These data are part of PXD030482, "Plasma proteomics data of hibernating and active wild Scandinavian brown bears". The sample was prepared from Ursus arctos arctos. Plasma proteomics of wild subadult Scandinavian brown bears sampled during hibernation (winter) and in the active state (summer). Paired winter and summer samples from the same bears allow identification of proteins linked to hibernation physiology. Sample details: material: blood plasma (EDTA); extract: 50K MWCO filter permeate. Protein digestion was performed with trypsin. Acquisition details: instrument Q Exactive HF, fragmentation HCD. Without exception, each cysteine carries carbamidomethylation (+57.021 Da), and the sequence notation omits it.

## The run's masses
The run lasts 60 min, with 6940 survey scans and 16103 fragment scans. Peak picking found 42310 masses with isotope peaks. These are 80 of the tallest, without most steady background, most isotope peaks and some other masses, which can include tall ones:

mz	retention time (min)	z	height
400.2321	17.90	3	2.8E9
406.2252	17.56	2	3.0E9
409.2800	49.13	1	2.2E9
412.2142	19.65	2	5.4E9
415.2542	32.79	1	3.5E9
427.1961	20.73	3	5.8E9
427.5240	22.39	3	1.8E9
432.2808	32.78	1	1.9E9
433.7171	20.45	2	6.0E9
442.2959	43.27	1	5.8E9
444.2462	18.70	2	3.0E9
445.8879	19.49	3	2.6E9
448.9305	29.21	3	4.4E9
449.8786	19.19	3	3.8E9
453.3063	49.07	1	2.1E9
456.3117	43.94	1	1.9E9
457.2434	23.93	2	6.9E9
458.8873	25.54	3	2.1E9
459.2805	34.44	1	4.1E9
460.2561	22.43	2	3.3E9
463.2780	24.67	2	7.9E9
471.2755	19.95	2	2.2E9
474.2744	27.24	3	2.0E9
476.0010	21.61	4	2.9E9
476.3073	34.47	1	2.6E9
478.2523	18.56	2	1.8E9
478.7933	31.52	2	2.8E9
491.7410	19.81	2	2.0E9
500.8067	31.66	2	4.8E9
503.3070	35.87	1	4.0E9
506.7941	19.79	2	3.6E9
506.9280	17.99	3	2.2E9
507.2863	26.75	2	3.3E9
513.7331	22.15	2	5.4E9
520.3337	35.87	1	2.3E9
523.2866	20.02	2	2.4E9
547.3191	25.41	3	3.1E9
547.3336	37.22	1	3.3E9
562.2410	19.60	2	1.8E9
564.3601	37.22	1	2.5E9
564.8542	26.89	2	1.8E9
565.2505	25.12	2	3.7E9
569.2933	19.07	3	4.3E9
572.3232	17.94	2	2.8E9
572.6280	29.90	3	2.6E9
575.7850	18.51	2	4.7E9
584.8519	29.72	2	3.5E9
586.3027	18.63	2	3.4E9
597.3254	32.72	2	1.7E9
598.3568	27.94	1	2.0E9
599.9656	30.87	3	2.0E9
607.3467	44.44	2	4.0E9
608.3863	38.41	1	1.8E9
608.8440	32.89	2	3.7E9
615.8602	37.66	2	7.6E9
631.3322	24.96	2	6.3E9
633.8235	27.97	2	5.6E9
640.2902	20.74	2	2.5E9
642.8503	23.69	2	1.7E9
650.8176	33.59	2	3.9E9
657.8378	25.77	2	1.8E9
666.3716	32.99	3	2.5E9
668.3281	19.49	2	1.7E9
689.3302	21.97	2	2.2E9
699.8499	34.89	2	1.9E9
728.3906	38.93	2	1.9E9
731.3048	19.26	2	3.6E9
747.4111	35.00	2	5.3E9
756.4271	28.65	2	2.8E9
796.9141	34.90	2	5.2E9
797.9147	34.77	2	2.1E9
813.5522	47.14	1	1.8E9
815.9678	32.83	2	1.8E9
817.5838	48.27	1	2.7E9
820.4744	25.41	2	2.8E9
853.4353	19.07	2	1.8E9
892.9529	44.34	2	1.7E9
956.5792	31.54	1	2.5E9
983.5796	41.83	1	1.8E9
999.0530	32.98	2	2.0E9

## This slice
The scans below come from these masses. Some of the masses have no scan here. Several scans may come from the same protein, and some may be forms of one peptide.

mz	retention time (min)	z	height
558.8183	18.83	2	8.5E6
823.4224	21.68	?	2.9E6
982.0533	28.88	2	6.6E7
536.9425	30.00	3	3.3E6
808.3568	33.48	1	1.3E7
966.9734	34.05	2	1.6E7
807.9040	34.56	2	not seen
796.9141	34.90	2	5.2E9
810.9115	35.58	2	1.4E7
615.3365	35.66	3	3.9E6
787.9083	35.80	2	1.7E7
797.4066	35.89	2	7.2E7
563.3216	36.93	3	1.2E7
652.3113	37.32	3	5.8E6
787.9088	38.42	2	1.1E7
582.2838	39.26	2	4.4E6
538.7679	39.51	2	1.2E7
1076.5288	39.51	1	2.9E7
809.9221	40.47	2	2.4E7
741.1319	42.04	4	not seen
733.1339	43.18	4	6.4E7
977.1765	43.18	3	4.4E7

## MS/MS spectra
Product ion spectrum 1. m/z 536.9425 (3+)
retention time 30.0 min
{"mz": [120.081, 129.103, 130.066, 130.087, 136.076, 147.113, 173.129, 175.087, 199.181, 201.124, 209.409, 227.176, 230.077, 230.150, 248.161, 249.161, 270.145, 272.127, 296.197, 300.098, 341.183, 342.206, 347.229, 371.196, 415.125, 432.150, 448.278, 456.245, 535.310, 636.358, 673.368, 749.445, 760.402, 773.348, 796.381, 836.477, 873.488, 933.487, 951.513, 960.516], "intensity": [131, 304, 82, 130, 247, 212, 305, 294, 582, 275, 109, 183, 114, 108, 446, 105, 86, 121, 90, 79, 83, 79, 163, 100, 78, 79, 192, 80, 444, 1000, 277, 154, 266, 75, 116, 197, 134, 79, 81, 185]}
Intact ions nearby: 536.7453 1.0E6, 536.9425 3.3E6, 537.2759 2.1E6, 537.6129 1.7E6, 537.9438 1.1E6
Peptide matches: {"LLDNW[Oxidation]DSLTSTVTK": "favoured, 75%"}
From: Apolipoprotein A-I (APOA1, A0A452S0P0, Ursus americanus), if the peptide is right
Annotated peaks:
ion	m/z
y1-H2O	129.103
y1-NH3	130.087
y1	147.113
int. SL-CO	173.129
a2	199.181
int. SL	201.124
b2	227.176
int. DN	230.077
y2-H2O	230.150
y2	248.161
b3	342.206
y3	347.229
int. DNW[Oxidation]	432.150
y4	448.278
b4	456.245
y5	535.310
y6	636.358
y7	749.445
b6	773.348
y8	836.477
y9-H2O	933.487

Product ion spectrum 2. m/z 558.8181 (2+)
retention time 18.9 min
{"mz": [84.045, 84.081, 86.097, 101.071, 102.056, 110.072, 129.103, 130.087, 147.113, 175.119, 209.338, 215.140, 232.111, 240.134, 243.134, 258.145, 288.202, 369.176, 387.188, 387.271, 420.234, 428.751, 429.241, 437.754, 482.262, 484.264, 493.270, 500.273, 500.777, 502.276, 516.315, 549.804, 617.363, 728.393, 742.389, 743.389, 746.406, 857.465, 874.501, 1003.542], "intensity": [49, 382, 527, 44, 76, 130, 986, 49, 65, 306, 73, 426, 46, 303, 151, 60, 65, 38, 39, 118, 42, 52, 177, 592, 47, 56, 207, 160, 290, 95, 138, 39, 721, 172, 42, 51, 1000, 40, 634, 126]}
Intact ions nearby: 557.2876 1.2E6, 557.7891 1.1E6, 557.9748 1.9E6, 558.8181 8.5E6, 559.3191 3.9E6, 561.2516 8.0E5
Peptide matches: {"LEKETEVLR": "secure, 99%"}
From: Apolipoprotein A-I (APOA1, A0A452S0P0, Ursus americanus)
Annotated peaks:
ion	m/z
immonium E-H2O	84.045
immonium K-NH3	84.081
immonium L/I	86.097
immonium E	102.056
y1	175.119
a2	215.140
int. EK-H2O	240.134
b2	243.134
int. EK	258.145
y2	288.202
int. EKE-H2O	369.176
int. EKE	387.188
y3	387.271
y7-H2O++	428.751
y7-NH3++	429.241
y7++	437.754
b4-H2O	482.262
y8-H2O++	493.270
b4	500.273
y8++	502.276
y4	516.315
y5	617.363
y6-H2O	728.393
y6	746.406
y7	874.501
y8	1003.542

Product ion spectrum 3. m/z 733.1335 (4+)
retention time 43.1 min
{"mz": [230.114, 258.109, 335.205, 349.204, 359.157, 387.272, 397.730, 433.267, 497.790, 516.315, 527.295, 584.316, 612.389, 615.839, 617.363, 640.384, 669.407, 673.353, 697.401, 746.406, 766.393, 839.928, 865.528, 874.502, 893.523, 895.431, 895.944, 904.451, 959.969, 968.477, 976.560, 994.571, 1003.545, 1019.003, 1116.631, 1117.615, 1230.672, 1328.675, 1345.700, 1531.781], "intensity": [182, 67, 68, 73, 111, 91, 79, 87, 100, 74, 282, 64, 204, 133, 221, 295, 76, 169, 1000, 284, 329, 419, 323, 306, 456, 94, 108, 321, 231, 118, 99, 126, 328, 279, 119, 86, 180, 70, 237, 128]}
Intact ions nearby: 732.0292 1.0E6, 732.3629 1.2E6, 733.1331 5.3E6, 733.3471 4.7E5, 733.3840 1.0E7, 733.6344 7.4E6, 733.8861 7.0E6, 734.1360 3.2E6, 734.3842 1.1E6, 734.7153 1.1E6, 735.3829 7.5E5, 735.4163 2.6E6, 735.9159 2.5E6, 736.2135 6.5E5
Against scan 2, the neutral mass is about 1812.88 Da heavier. The peaks in common include scan 2's y3, y4, y5, y6, y7 and y8.
Peptide matches: {"LREQIGPVTQEFWDNLEKETEVLR": "secure, 99%"}
From: Apolipoprotein A-I (APOA1, A0A452S0P0, Ursus americanus)
Annotated peaks:
ion	m/z
int. TQ	230.114
int. EQ	258.109
b6++	349.204
int. TQE	359.157
y3	387.272
b7++	397.730
b9++	497.790
y4	516.315
b4	527.295
a5	612.389
y10++	615.839
y5	617.363
b5	640.384
a6	669.407
y11++	673.353
b6	697.401
y6	746.406
y12++	766.393
y13++	839.928
a8	865.528
y7	874.502
b8	893.523
y14-NH3++	895.944
y14++	904.451
y15-NH3++	959.969
y15++	968.477
b9-H2O	976.560
b9	994.571
y8	1003.545
y16++	1019.003
y9	1116.631
y10	1230.672
y11-NH3	1328.675
y11	1345.700
y12	1531.781

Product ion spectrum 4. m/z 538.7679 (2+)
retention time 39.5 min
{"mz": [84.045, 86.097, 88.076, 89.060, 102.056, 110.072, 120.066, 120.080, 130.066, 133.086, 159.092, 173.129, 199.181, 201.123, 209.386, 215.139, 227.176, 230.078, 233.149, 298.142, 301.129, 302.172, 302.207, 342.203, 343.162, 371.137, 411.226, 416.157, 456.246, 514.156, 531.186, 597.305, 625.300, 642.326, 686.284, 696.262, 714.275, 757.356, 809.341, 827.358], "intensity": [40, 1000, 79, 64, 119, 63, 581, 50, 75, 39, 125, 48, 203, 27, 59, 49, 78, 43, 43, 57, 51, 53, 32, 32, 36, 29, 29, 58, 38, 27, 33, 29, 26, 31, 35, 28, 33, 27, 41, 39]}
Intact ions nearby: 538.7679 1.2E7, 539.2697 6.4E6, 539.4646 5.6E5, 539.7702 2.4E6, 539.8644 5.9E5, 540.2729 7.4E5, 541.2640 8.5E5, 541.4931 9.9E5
Peptide matches: {"LLDNWDSLT": "secure, 99%"}
From: Apolipoprotein A-I (APOA1, A0A452S0P0, Ursus americanus)
Annotated peaks:
ion	m/z
immonium L/I	86.097
y1-H2O	102.056
y1	120.066
immonium W	159.092
int. SL-CO	173.129
a2	199.181
int. SL	201.123
y2-H2O	215.139
b2	227.176
int. DN	230.078
y2	233.149
int. NW	301.129
y3-H2O	302.172
b3	342.203
int. LDN	343.162
int. DNW	416.157
b4	456.246
int. DNWD	531.186
b5-NH3	625.300
b5	642.326
b6	757.356
b7-NH3	827.358

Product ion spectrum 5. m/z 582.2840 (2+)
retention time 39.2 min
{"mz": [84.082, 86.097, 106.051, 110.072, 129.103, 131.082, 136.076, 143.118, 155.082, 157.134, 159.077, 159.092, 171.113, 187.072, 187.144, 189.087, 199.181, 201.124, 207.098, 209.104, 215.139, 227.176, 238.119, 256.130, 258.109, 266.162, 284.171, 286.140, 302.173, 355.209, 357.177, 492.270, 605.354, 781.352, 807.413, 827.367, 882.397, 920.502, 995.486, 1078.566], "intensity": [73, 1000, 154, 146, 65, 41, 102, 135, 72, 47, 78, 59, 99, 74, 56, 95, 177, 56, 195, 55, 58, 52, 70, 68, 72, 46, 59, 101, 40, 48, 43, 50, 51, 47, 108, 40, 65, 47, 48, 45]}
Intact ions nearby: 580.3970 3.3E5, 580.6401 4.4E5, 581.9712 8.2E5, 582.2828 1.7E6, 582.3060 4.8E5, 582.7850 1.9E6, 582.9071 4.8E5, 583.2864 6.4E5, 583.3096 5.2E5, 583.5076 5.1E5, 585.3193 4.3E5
Peptide matches: {"LLDNWDSLTS": "uncertain, 50%"}
From: Apolipoprotein A-I (APOA1, A0A452S0P0, Ursus americanus), if the peptide is right
Annotated peaks:
ion	m/z
immonium L/I	86.097
y1	106.051
immonium W	159.092
int. LT-CO	187.144
y2-H2O	189.087
a2	199.181
int. SL	201.124
y2	207.098
int. LT	215.139
b2	227.176
y3-H2O	302.173
b7-NH3	827.367

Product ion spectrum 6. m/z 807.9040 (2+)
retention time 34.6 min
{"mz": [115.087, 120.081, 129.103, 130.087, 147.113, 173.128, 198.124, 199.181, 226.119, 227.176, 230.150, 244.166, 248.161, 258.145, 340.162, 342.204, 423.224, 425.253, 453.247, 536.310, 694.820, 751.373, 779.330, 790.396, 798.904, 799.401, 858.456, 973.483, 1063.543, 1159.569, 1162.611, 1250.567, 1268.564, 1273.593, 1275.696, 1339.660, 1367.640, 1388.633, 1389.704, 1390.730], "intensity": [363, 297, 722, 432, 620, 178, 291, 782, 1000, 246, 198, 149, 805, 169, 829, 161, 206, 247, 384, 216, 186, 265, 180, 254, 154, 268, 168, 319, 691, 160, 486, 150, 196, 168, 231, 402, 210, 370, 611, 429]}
Peptide matches: {"LLDNWDSLTSTVTK plus a sodium ion in place of a proton (+21.982 Da), site not determined": "probable, 90%"}
From: Apolipoprotein A-I (APOA1, A0A452S0P0, Ursus americanus)
Annotated peaks:
ion	m/z
y1-H2O	129.103
y1-NH3	130.087
y1	147.113
a2	199.181
b2	227.176
y2-H2O	230.150
y2	248.161
b3	342.204
y12++	694.820
b6	779.330
prec-H2O++	798.904
prec-NH3++	799.401
y9	973.483
y10	1159.569
b11-H2O	1250.567
b11	1268.564
y11	1273.593
a12	1339.660
b12	1367.640
y12	1388.633

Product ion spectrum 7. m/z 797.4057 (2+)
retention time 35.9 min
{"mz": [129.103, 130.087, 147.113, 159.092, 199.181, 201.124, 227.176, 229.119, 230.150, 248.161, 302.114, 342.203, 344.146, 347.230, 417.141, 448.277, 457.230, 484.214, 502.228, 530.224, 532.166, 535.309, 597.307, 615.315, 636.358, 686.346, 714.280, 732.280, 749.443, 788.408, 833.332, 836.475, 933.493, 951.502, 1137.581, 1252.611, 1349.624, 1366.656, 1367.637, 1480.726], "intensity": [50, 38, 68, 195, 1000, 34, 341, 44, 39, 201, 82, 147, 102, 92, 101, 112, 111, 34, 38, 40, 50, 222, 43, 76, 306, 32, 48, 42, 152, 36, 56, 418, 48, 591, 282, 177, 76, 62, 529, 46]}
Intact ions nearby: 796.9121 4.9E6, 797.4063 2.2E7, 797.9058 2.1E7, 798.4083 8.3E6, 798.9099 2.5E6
Relative to scan 6, the neutral mass is about 21.00 Da lighter. Recurring here: that scan's b2, b3, y1 and y2. Shifted by that mass: that scan's y11 to 1252.611, y12 to 1367.637.
Peptide matches: {"LLDN[Deamidated]WDSLTSTVTK": "secure, 99%"}
From: Apolipoprotein A-I (APOA1, A0A452S0P0, Ursus americanus)
Annotated peaks:
ion	m/z
y1-H2O	129.103
y1-NH3	130.087
y1	147.113
immonium W	159.092
a2	199.181
int. SL	201.124
b2	227.176
int. LD	229.119
y2-H2O	230.150
y2	248.161
int. N[Deamidated]W	302.114
b3	342.203
int. LDN[Deamidated]	344.146
y3	347.230
int. DN[Deamidated]W	417.141
y4	448.277
b4	457.230
int. WDSL	502.228
int. LDN[Deamidated]W	530.224
int. DN[Deamidated]WD	532.166
y5	535.309
y6	636.358
y7	749.443
y8	836.475
y9-H2O	933.493
y9	951.502
y10	1137.581
y11	1252.611
y12-H2O	1349.624
y12	1367.637
y13	1480.726

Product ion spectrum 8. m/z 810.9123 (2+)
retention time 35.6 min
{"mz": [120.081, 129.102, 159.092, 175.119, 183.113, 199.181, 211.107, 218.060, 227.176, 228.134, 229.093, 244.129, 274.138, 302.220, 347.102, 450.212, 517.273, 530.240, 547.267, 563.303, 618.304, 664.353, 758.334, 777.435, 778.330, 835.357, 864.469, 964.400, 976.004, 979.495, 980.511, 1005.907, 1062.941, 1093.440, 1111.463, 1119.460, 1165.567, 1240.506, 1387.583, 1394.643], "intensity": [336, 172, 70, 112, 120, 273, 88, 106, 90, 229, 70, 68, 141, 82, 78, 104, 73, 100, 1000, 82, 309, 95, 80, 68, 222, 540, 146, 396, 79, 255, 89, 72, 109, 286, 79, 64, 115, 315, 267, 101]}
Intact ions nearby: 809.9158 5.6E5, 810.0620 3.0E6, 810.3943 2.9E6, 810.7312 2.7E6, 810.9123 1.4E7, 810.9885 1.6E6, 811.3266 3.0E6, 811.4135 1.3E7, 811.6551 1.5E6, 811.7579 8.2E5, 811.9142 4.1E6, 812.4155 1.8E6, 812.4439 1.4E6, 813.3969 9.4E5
Peptide matches: {"LLDNWDSLTS[Formyl]TVTK": "uncertain, 45%", "LLDNWDSLTSTVT[Formyl]K": "outside chance, 25%", "LLDNWDSLTST[Formyl]VTK": "outside chance, 20%"}
The doubt is over which residue is modified.
From: Apolipoprotein A-I (APOA1, A0A452S0P0, Ursus americanus)
Annotated peaks (top candidate):
ion	m/z
y1-H2O	129.102
immonium W	159.092
a2	199.181
b2	227.176
y5	563.303
y6	664.353
y7	777.435
y8	864.469
y9	979.495
y10	1165.567
y12	1394.643

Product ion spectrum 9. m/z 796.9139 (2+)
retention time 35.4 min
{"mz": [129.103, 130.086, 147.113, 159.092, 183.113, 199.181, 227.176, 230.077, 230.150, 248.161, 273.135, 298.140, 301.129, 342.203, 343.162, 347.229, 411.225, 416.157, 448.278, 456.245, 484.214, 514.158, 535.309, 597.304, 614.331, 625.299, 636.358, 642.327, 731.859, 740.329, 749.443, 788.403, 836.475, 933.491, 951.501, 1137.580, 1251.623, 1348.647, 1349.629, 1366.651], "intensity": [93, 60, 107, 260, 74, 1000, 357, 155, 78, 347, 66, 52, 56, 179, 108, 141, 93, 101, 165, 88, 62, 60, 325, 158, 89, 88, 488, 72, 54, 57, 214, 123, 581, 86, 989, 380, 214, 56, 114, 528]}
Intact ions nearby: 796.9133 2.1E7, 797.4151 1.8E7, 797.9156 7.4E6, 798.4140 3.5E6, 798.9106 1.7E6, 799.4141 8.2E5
Relative to scan 7, the neutral mass is about 0.98 Da lighter. The peaks in common include scan 7's y3, y4, y5, y6, y7, y8, y9 and y10. Moved by the same mass: scan 7's b4 to 456.245, y11 to 1251.623, y12 to 1366.651.
Peptide matches: {"LLDNWDSLTSTVTK": "secure, 99%"}
From: Apolipoprotein A-I (APOA1, A0A452S0P0, Ursus americanus)
Annotated peaks:
ion	m/z
y1-H2O	129.103
y1-NH3	130.086
y1	147.113
immonium W	159.092
a2	199.181
b2	227.176
int. DN	230.077
y2-H2O	230.150
y2	248.161
int. NW-CO	273.135
int. NW	301.129
b3	342.203
int. LDN	343.162
y3	347.229
int. DNW	416.157
y4	448.278
b4	456.245
y5	535.309
a5	614.331
b5-NH3	625.299
y6	636.358
b5	642.327
y13-NH3++	731.859
b6-NH3	740.329
y7	749.443
prec-NH3++	788.403
y8	836.475
y9-H2O	933.491
y9	951.501
y10	1137.580
y11	1251.623
y12-H2O	1348.647
y12-NH3	1349.629
y12	1366.651

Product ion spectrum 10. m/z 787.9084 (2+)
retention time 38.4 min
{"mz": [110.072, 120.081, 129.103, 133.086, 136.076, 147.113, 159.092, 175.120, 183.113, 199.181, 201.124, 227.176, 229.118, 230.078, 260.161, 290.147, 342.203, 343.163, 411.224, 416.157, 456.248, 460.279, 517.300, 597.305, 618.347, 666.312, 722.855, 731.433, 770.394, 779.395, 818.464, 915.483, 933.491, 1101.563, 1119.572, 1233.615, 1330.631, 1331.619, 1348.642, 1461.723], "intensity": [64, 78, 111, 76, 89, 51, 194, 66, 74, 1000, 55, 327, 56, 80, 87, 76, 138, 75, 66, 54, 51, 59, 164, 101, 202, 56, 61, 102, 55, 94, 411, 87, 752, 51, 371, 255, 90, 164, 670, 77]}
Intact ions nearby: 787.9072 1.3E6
Peptide matches: {"LLDNWDSLTS[Dehydrated]TVTK": "outside chance, 35%", "LLDNWDSLTST[Dehydrated]VTK": "outside chance, 25%", "LLDNWDSLTSTVT[Dehydrated]K": "outside chance, 25%"}
The doubt is over which residue is modified.
From: Apolipoprotein A-I (APOA1, A0A452S0P0, Ursus americanus)
Annotated peaks (top candidate):
ion	m/z
y1-H2O	129.103
y1	147.113
immonium W	159.092
int. SL-H2O	183.113
a2	199.181
int. SL	201.124
b2	227.176
int. LD	229.118
int. DN	230.078
b3	342.203
int. LDN	343.163
int. DNW	416.157
b4	456.248
y5	517.300
y6	618.347
y12-NH3++	666.312
y13-NH3++	722.855
y7	731.433
prec-NH3++	779.395
y8	818.464
y9-H2O	915.483
y9	933.491
y10-H2O	1101.563
y10	1119.572
y11	1233.615
y12-H2O	1330.631
y12-NH3	1331.619
y12	1348.642
y13	1461.723

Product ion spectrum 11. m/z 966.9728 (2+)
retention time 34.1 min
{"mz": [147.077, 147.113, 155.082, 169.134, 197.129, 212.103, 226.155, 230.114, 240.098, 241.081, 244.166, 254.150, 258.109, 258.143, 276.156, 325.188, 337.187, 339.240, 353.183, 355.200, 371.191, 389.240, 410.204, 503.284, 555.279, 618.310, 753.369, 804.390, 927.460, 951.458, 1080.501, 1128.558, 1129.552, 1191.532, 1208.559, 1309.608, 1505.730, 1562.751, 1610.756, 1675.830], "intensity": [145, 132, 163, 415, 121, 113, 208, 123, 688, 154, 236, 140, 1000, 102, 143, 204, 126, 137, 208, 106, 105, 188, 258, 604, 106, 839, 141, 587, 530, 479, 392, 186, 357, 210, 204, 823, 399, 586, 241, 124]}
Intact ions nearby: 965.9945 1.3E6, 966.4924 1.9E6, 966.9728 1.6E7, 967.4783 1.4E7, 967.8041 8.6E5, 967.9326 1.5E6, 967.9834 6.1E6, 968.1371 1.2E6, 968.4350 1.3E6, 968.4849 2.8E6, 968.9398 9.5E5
Peptide matches: {"EQIGPVTQEFWDNLEK": "favoured, 65%", "EQLGPVTQEFWDNLEK": "outside chance, 35%"}
These differ only by I and L, which have the same mass.
From: Apolipoprotein A-I (APOA1, A0A452S0P0, Ursus americanus)
Annotated peaks (top candidate):
ion	m/z
y1	147.113
int. GP	155.082
int. PV-CO	169.134
int. PV	197.129
a2	230.114
b2-H2O	240.098
b2-NH3	241.081
int. GPV	254.150
b2	258.109
y2-H2O	258.143
y2	276.156
b3-H2O	353.183
int. GPVT	355.200
b3	371.191
y3	389.240
b4-H2O	410.204
y4	503.284
int. PVTQE	555.279
y5	618.310
y12++	753.369
y6	804.390
y7	951.458
y8	1080.501
b10	1129.552
y9-NH3	1191.532
y9	1208.559
y10	1309.608
y12	1505.730
y13	1562.751
y14	1675.830

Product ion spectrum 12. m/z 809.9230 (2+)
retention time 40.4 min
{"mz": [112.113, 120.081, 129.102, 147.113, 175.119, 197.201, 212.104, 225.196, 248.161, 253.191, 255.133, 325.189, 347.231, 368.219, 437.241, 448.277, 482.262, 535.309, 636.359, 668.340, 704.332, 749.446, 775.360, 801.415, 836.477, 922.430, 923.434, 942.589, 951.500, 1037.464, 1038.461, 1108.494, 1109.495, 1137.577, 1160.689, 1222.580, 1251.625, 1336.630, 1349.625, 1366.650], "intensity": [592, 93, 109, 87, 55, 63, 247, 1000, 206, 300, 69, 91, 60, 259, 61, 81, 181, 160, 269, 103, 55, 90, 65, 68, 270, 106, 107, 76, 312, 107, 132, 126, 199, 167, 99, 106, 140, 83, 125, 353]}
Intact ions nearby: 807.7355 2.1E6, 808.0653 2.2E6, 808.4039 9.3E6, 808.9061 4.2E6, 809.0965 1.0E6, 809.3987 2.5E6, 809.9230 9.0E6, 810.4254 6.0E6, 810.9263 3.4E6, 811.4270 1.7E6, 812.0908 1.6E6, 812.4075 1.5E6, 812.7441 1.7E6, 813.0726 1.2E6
Relative to scan 9, the neutral mass is about 26.02 Da heavier. Shared peaks include scan 9's y5, y6, y7, y8, y9, y10, y11 and y12. Shifted by that mass: scan 9's b2 to 253.191, b3 to 368.219, b4 to 482.262, b5 to 668.340.
Peptide matches: {"[Delta:H(2)C(2)]-LLDNWDSLTSTVTK": "favoured, 75%"}
From: Apolipoprotein A-I (APOA1, A0A452S0P0, Ursus americanus), if the peptide is right
Annotated peaks:
ion	m/z
a1	112.113
y1-H2O	129.102
y1	147.113
a2	225.196
y2	248.161
b2	253.191
y3	347.231
b3	368.219
y4	448.277
b4	482.262
y5	535.309
y6	636.359
b5	668.340
y7	749.446
prec-NH3++	801.415
y8	836.477
y9	951.500
y10	1137.577
y11	1251.625
y12-NH3	1349.625
y12	1366.650

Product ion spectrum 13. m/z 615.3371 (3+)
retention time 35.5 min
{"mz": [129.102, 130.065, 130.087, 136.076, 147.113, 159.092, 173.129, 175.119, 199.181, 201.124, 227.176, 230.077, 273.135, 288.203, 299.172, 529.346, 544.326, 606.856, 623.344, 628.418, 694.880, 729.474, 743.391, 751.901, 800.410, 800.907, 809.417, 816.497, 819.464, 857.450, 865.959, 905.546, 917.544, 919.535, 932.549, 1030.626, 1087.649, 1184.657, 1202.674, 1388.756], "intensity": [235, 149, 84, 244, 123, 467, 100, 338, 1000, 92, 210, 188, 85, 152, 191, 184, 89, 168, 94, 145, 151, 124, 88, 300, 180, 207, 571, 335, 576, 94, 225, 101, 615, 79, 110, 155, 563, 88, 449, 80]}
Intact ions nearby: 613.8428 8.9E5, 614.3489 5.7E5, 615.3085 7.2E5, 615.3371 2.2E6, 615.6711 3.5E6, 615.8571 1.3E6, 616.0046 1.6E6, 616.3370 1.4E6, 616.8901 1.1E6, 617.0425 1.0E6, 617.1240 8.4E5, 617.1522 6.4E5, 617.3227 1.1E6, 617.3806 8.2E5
Relative to scan 9, this peptide measures about 251.18 Da heavier. Recurring here: scan 9's b2. Moved by the same mass: that scan's y8 to 1087.649 (y10 here), y9 to 1202.674 (y11 here), y10 to 1388.756 (y12 here).
Peptide matches: {"LLDNWDS[Dehydrated]LTSTVTKLR": "favoured, 75%"}
From: Apolipoprotein A-I (APOA1, A0A452S0P0, Ursus americanus), if the peptide is right
Annotated peaks:
ion	m/z
immonium W	159.092
int. TV-CO	173.129
y1	175.119
a2	199.181
int. TV	201.124
b2	227.176
int. DN	230.077
y2	288.203
y10++	544.326
y12++	694.880
y13-NH3++	743.391
y13++	751.901
y14-H2O++	800.410
y14-NH3++	800.907
y14++	809.417
y15-NH3++	857.450
y15++	865.959
y8	905.546
y10	1087.649
y11-H2O	1184.657
y11	1202.674
y12	1388.756

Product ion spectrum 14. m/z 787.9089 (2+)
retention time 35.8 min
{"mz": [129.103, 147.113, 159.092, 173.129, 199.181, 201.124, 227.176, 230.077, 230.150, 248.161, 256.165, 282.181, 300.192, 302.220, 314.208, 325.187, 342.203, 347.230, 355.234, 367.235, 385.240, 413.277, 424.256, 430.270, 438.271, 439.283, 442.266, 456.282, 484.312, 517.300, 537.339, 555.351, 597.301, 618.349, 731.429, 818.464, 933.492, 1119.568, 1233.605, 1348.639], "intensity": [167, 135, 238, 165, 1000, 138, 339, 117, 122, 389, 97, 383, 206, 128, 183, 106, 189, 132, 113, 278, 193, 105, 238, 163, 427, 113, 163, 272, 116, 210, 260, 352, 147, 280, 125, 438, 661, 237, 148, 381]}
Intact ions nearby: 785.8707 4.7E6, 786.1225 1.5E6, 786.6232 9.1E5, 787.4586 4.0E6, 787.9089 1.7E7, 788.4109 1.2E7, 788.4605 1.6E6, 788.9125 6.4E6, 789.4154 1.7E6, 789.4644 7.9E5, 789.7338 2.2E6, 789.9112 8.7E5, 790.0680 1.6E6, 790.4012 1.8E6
Compared with scan 9, the neutral mass is about 18.01 Da lighter. Shared peaks include scan 9's b2, b3, y1, y2 and y3. Shifted by that mass: that scan's y4 to 430.270, y5 to 517.300, y6 to 618.349, y7 to 731.429, y8 to 818.464.
Peptide matches: {"LLDNWDSLTST[Dehydrated]VTK": "favoured, 75%", "LLDNWDSLTS[Dehydrated]TVTK": "outside chance, 15%"}
The doubt is over which residue is modified.
From: Apolipoprotein A-I (APOA1, A0A452S0P0, Ursus americanus)
Annotated peaks (top candidate):
ion	m/z
y1-H2O	129.103
y1	147.113
immonium W	159.092
int. SL-CO	173.129
a2	199.181
int. SL	201.124
b2	227.176
int. DN	230.077
y2-H2O	230.150
y2	248.161
a3	314.208
b3	342.203
y3	347.230
y4	430.270
y5	517.300
y6	618.349
y7	731.429
y8	818.464
y9	933.492
y10	1119.568
y11	1233.605
y12	1348.639

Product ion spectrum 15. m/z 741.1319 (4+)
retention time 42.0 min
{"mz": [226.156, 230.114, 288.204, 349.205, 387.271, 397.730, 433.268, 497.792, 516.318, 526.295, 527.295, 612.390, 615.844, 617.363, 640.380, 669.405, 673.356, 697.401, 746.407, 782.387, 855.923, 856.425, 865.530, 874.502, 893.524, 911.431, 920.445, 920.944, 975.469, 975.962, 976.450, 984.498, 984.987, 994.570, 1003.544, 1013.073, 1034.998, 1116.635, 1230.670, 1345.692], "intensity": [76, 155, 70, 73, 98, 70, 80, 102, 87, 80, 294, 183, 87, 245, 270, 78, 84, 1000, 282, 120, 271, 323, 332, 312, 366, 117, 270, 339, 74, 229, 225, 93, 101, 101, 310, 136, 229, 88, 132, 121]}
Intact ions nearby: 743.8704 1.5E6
Compared with scan 3, the neutral mass is about 31.99 Da heavier. Recurring here: scan 3's y6, y7, y8, y9, y10, y10++, y11 and y11++. Moved by the same mass, divided by the ion's charge: scan 3's y12++ to 782.387, y13++ to 855.923, y14++ to 920.445, y16++ to 1034.998.
Peptide matches: {"LREQIGPVTQEFW[Dioxidation]DNLEKETEVLR": "probable, 90%"}
From: Apolipoprotein A-I (APOA1, A0A452S0P0, Ursus americanus)
Annotated peaks:
ion	m/z
int. TQ	230.114
y2	288.204
b6++	349.205
y3	387.271
b7++	397.730
b9++	497.792
y4	516.318
b4	527.295
y10++	615.844
y5	617.363
b5	640.380
a6	669.405
y11++	673.356
b6	697.401
y6	746.407
y12++	782.387
y13++	855.923
y13++ 13C	856.425
a8	865.530
y7	874.502
b8	893.524
y14-H2O++	911.431
y14++	920.445
y14++ 13C	920.944
y15-H2O++	975.469
y15-NH3++	975.962
b9	994.570
y8	1003.544
y16++	1034.998
y9	1116.635
y10	1230.670
y11	1345.692

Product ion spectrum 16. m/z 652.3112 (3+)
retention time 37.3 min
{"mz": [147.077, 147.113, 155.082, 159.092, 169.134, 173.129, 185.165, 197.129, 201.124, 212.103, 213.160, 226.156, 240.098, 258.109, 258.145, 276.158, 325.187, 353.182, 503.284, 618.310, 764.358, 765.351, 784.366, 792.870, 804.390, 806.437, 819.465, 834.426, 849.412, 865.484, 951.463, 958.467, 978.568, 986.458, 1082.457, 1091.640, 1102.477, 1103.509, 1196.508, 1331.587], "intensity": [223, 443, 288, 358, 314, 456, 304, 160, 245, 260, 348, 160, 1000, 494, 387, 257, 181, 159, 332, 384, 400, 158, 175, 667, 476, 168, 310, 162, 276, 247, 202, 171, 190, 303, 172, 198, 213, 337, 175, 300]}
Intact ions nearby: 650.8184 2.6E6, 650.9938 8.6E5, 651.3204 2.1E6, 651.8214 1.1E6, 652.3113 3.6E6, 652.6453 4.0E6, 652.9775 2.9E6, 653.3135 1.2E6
Peptide matches: no peptide assigned

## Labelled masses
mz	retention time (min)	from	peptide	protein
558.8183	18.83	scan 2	LEKETEVLR	APOA1
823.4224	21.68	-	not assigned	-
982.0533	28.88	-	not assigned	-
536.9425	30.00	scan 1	LLDNW[Oxidation]DSLTSTVTK (uncertain)	APOA1, if the peptide is right
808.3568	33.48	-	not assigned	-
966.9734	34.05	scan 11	EQIGPVTQEFWDNLEK (I or L uncertain)	APOA1
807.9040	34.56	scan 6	LLDNWDSLTSTVTK + a sodium ion in place of a proton (+21.982 Da) (site open)	APOA1
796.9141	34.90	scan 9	LLDNWDSLTSTVTK	APOA1
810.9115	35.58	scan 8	LLDNWDSLTS[Formyl]TVTK (site uncertain)	APOA1
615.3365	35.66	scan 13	LLDNWDS[Dehydrated]LTSTVTKLR (uncertain)	APOA1, if the peptide is right
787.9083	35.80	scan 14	LLDNWDSLTST[Dehydrated]VTK (site uncertain)	APOA1
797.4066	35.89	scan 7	LLDN[Deamidated]WDSLTSTVTK	APOA1
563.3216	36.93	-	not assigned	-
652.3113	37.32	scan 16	not assigned	-
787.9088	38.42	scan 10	LLDNWDSLTS[Dehydrated]TVTK (site uncertain)	APOA1
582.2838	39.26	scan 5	LLDNWDSLTS (uncertain)	APOA1, if the peptide is right
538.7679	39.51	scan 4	LLDNWDSLT	APOA1
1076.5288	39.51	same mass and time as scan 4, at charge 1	LLDNWDSLT	APOA1
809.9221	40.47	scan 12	[Delta:H(2)C(2)]-LLDNWDSLTSTVTK (uncertain)	APOA1, if the peptide is right
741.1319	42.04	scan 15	LREQIGPVTQEFW[Dioxidation]DNLEKETEVLR	APOA1
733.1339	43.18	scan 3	LREQIGPVTQEFWDNLEKETEVLR	APOA1
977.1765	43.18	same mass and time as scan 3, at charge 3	LREQIGPVTQEFWDNLEKETEVLR	APOA1

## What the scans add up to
- Scans 2, 3, 4, 6, 7, 8, 9, 10, 11, 14 and 15: 5 peptides of Apolipoprotein A-I (APOA1, A0A452S0P0, Ursus americanus). These scans cover residues 69-106 of its 266 residues. Scans 1, 5, 12 and 13 may belong here too.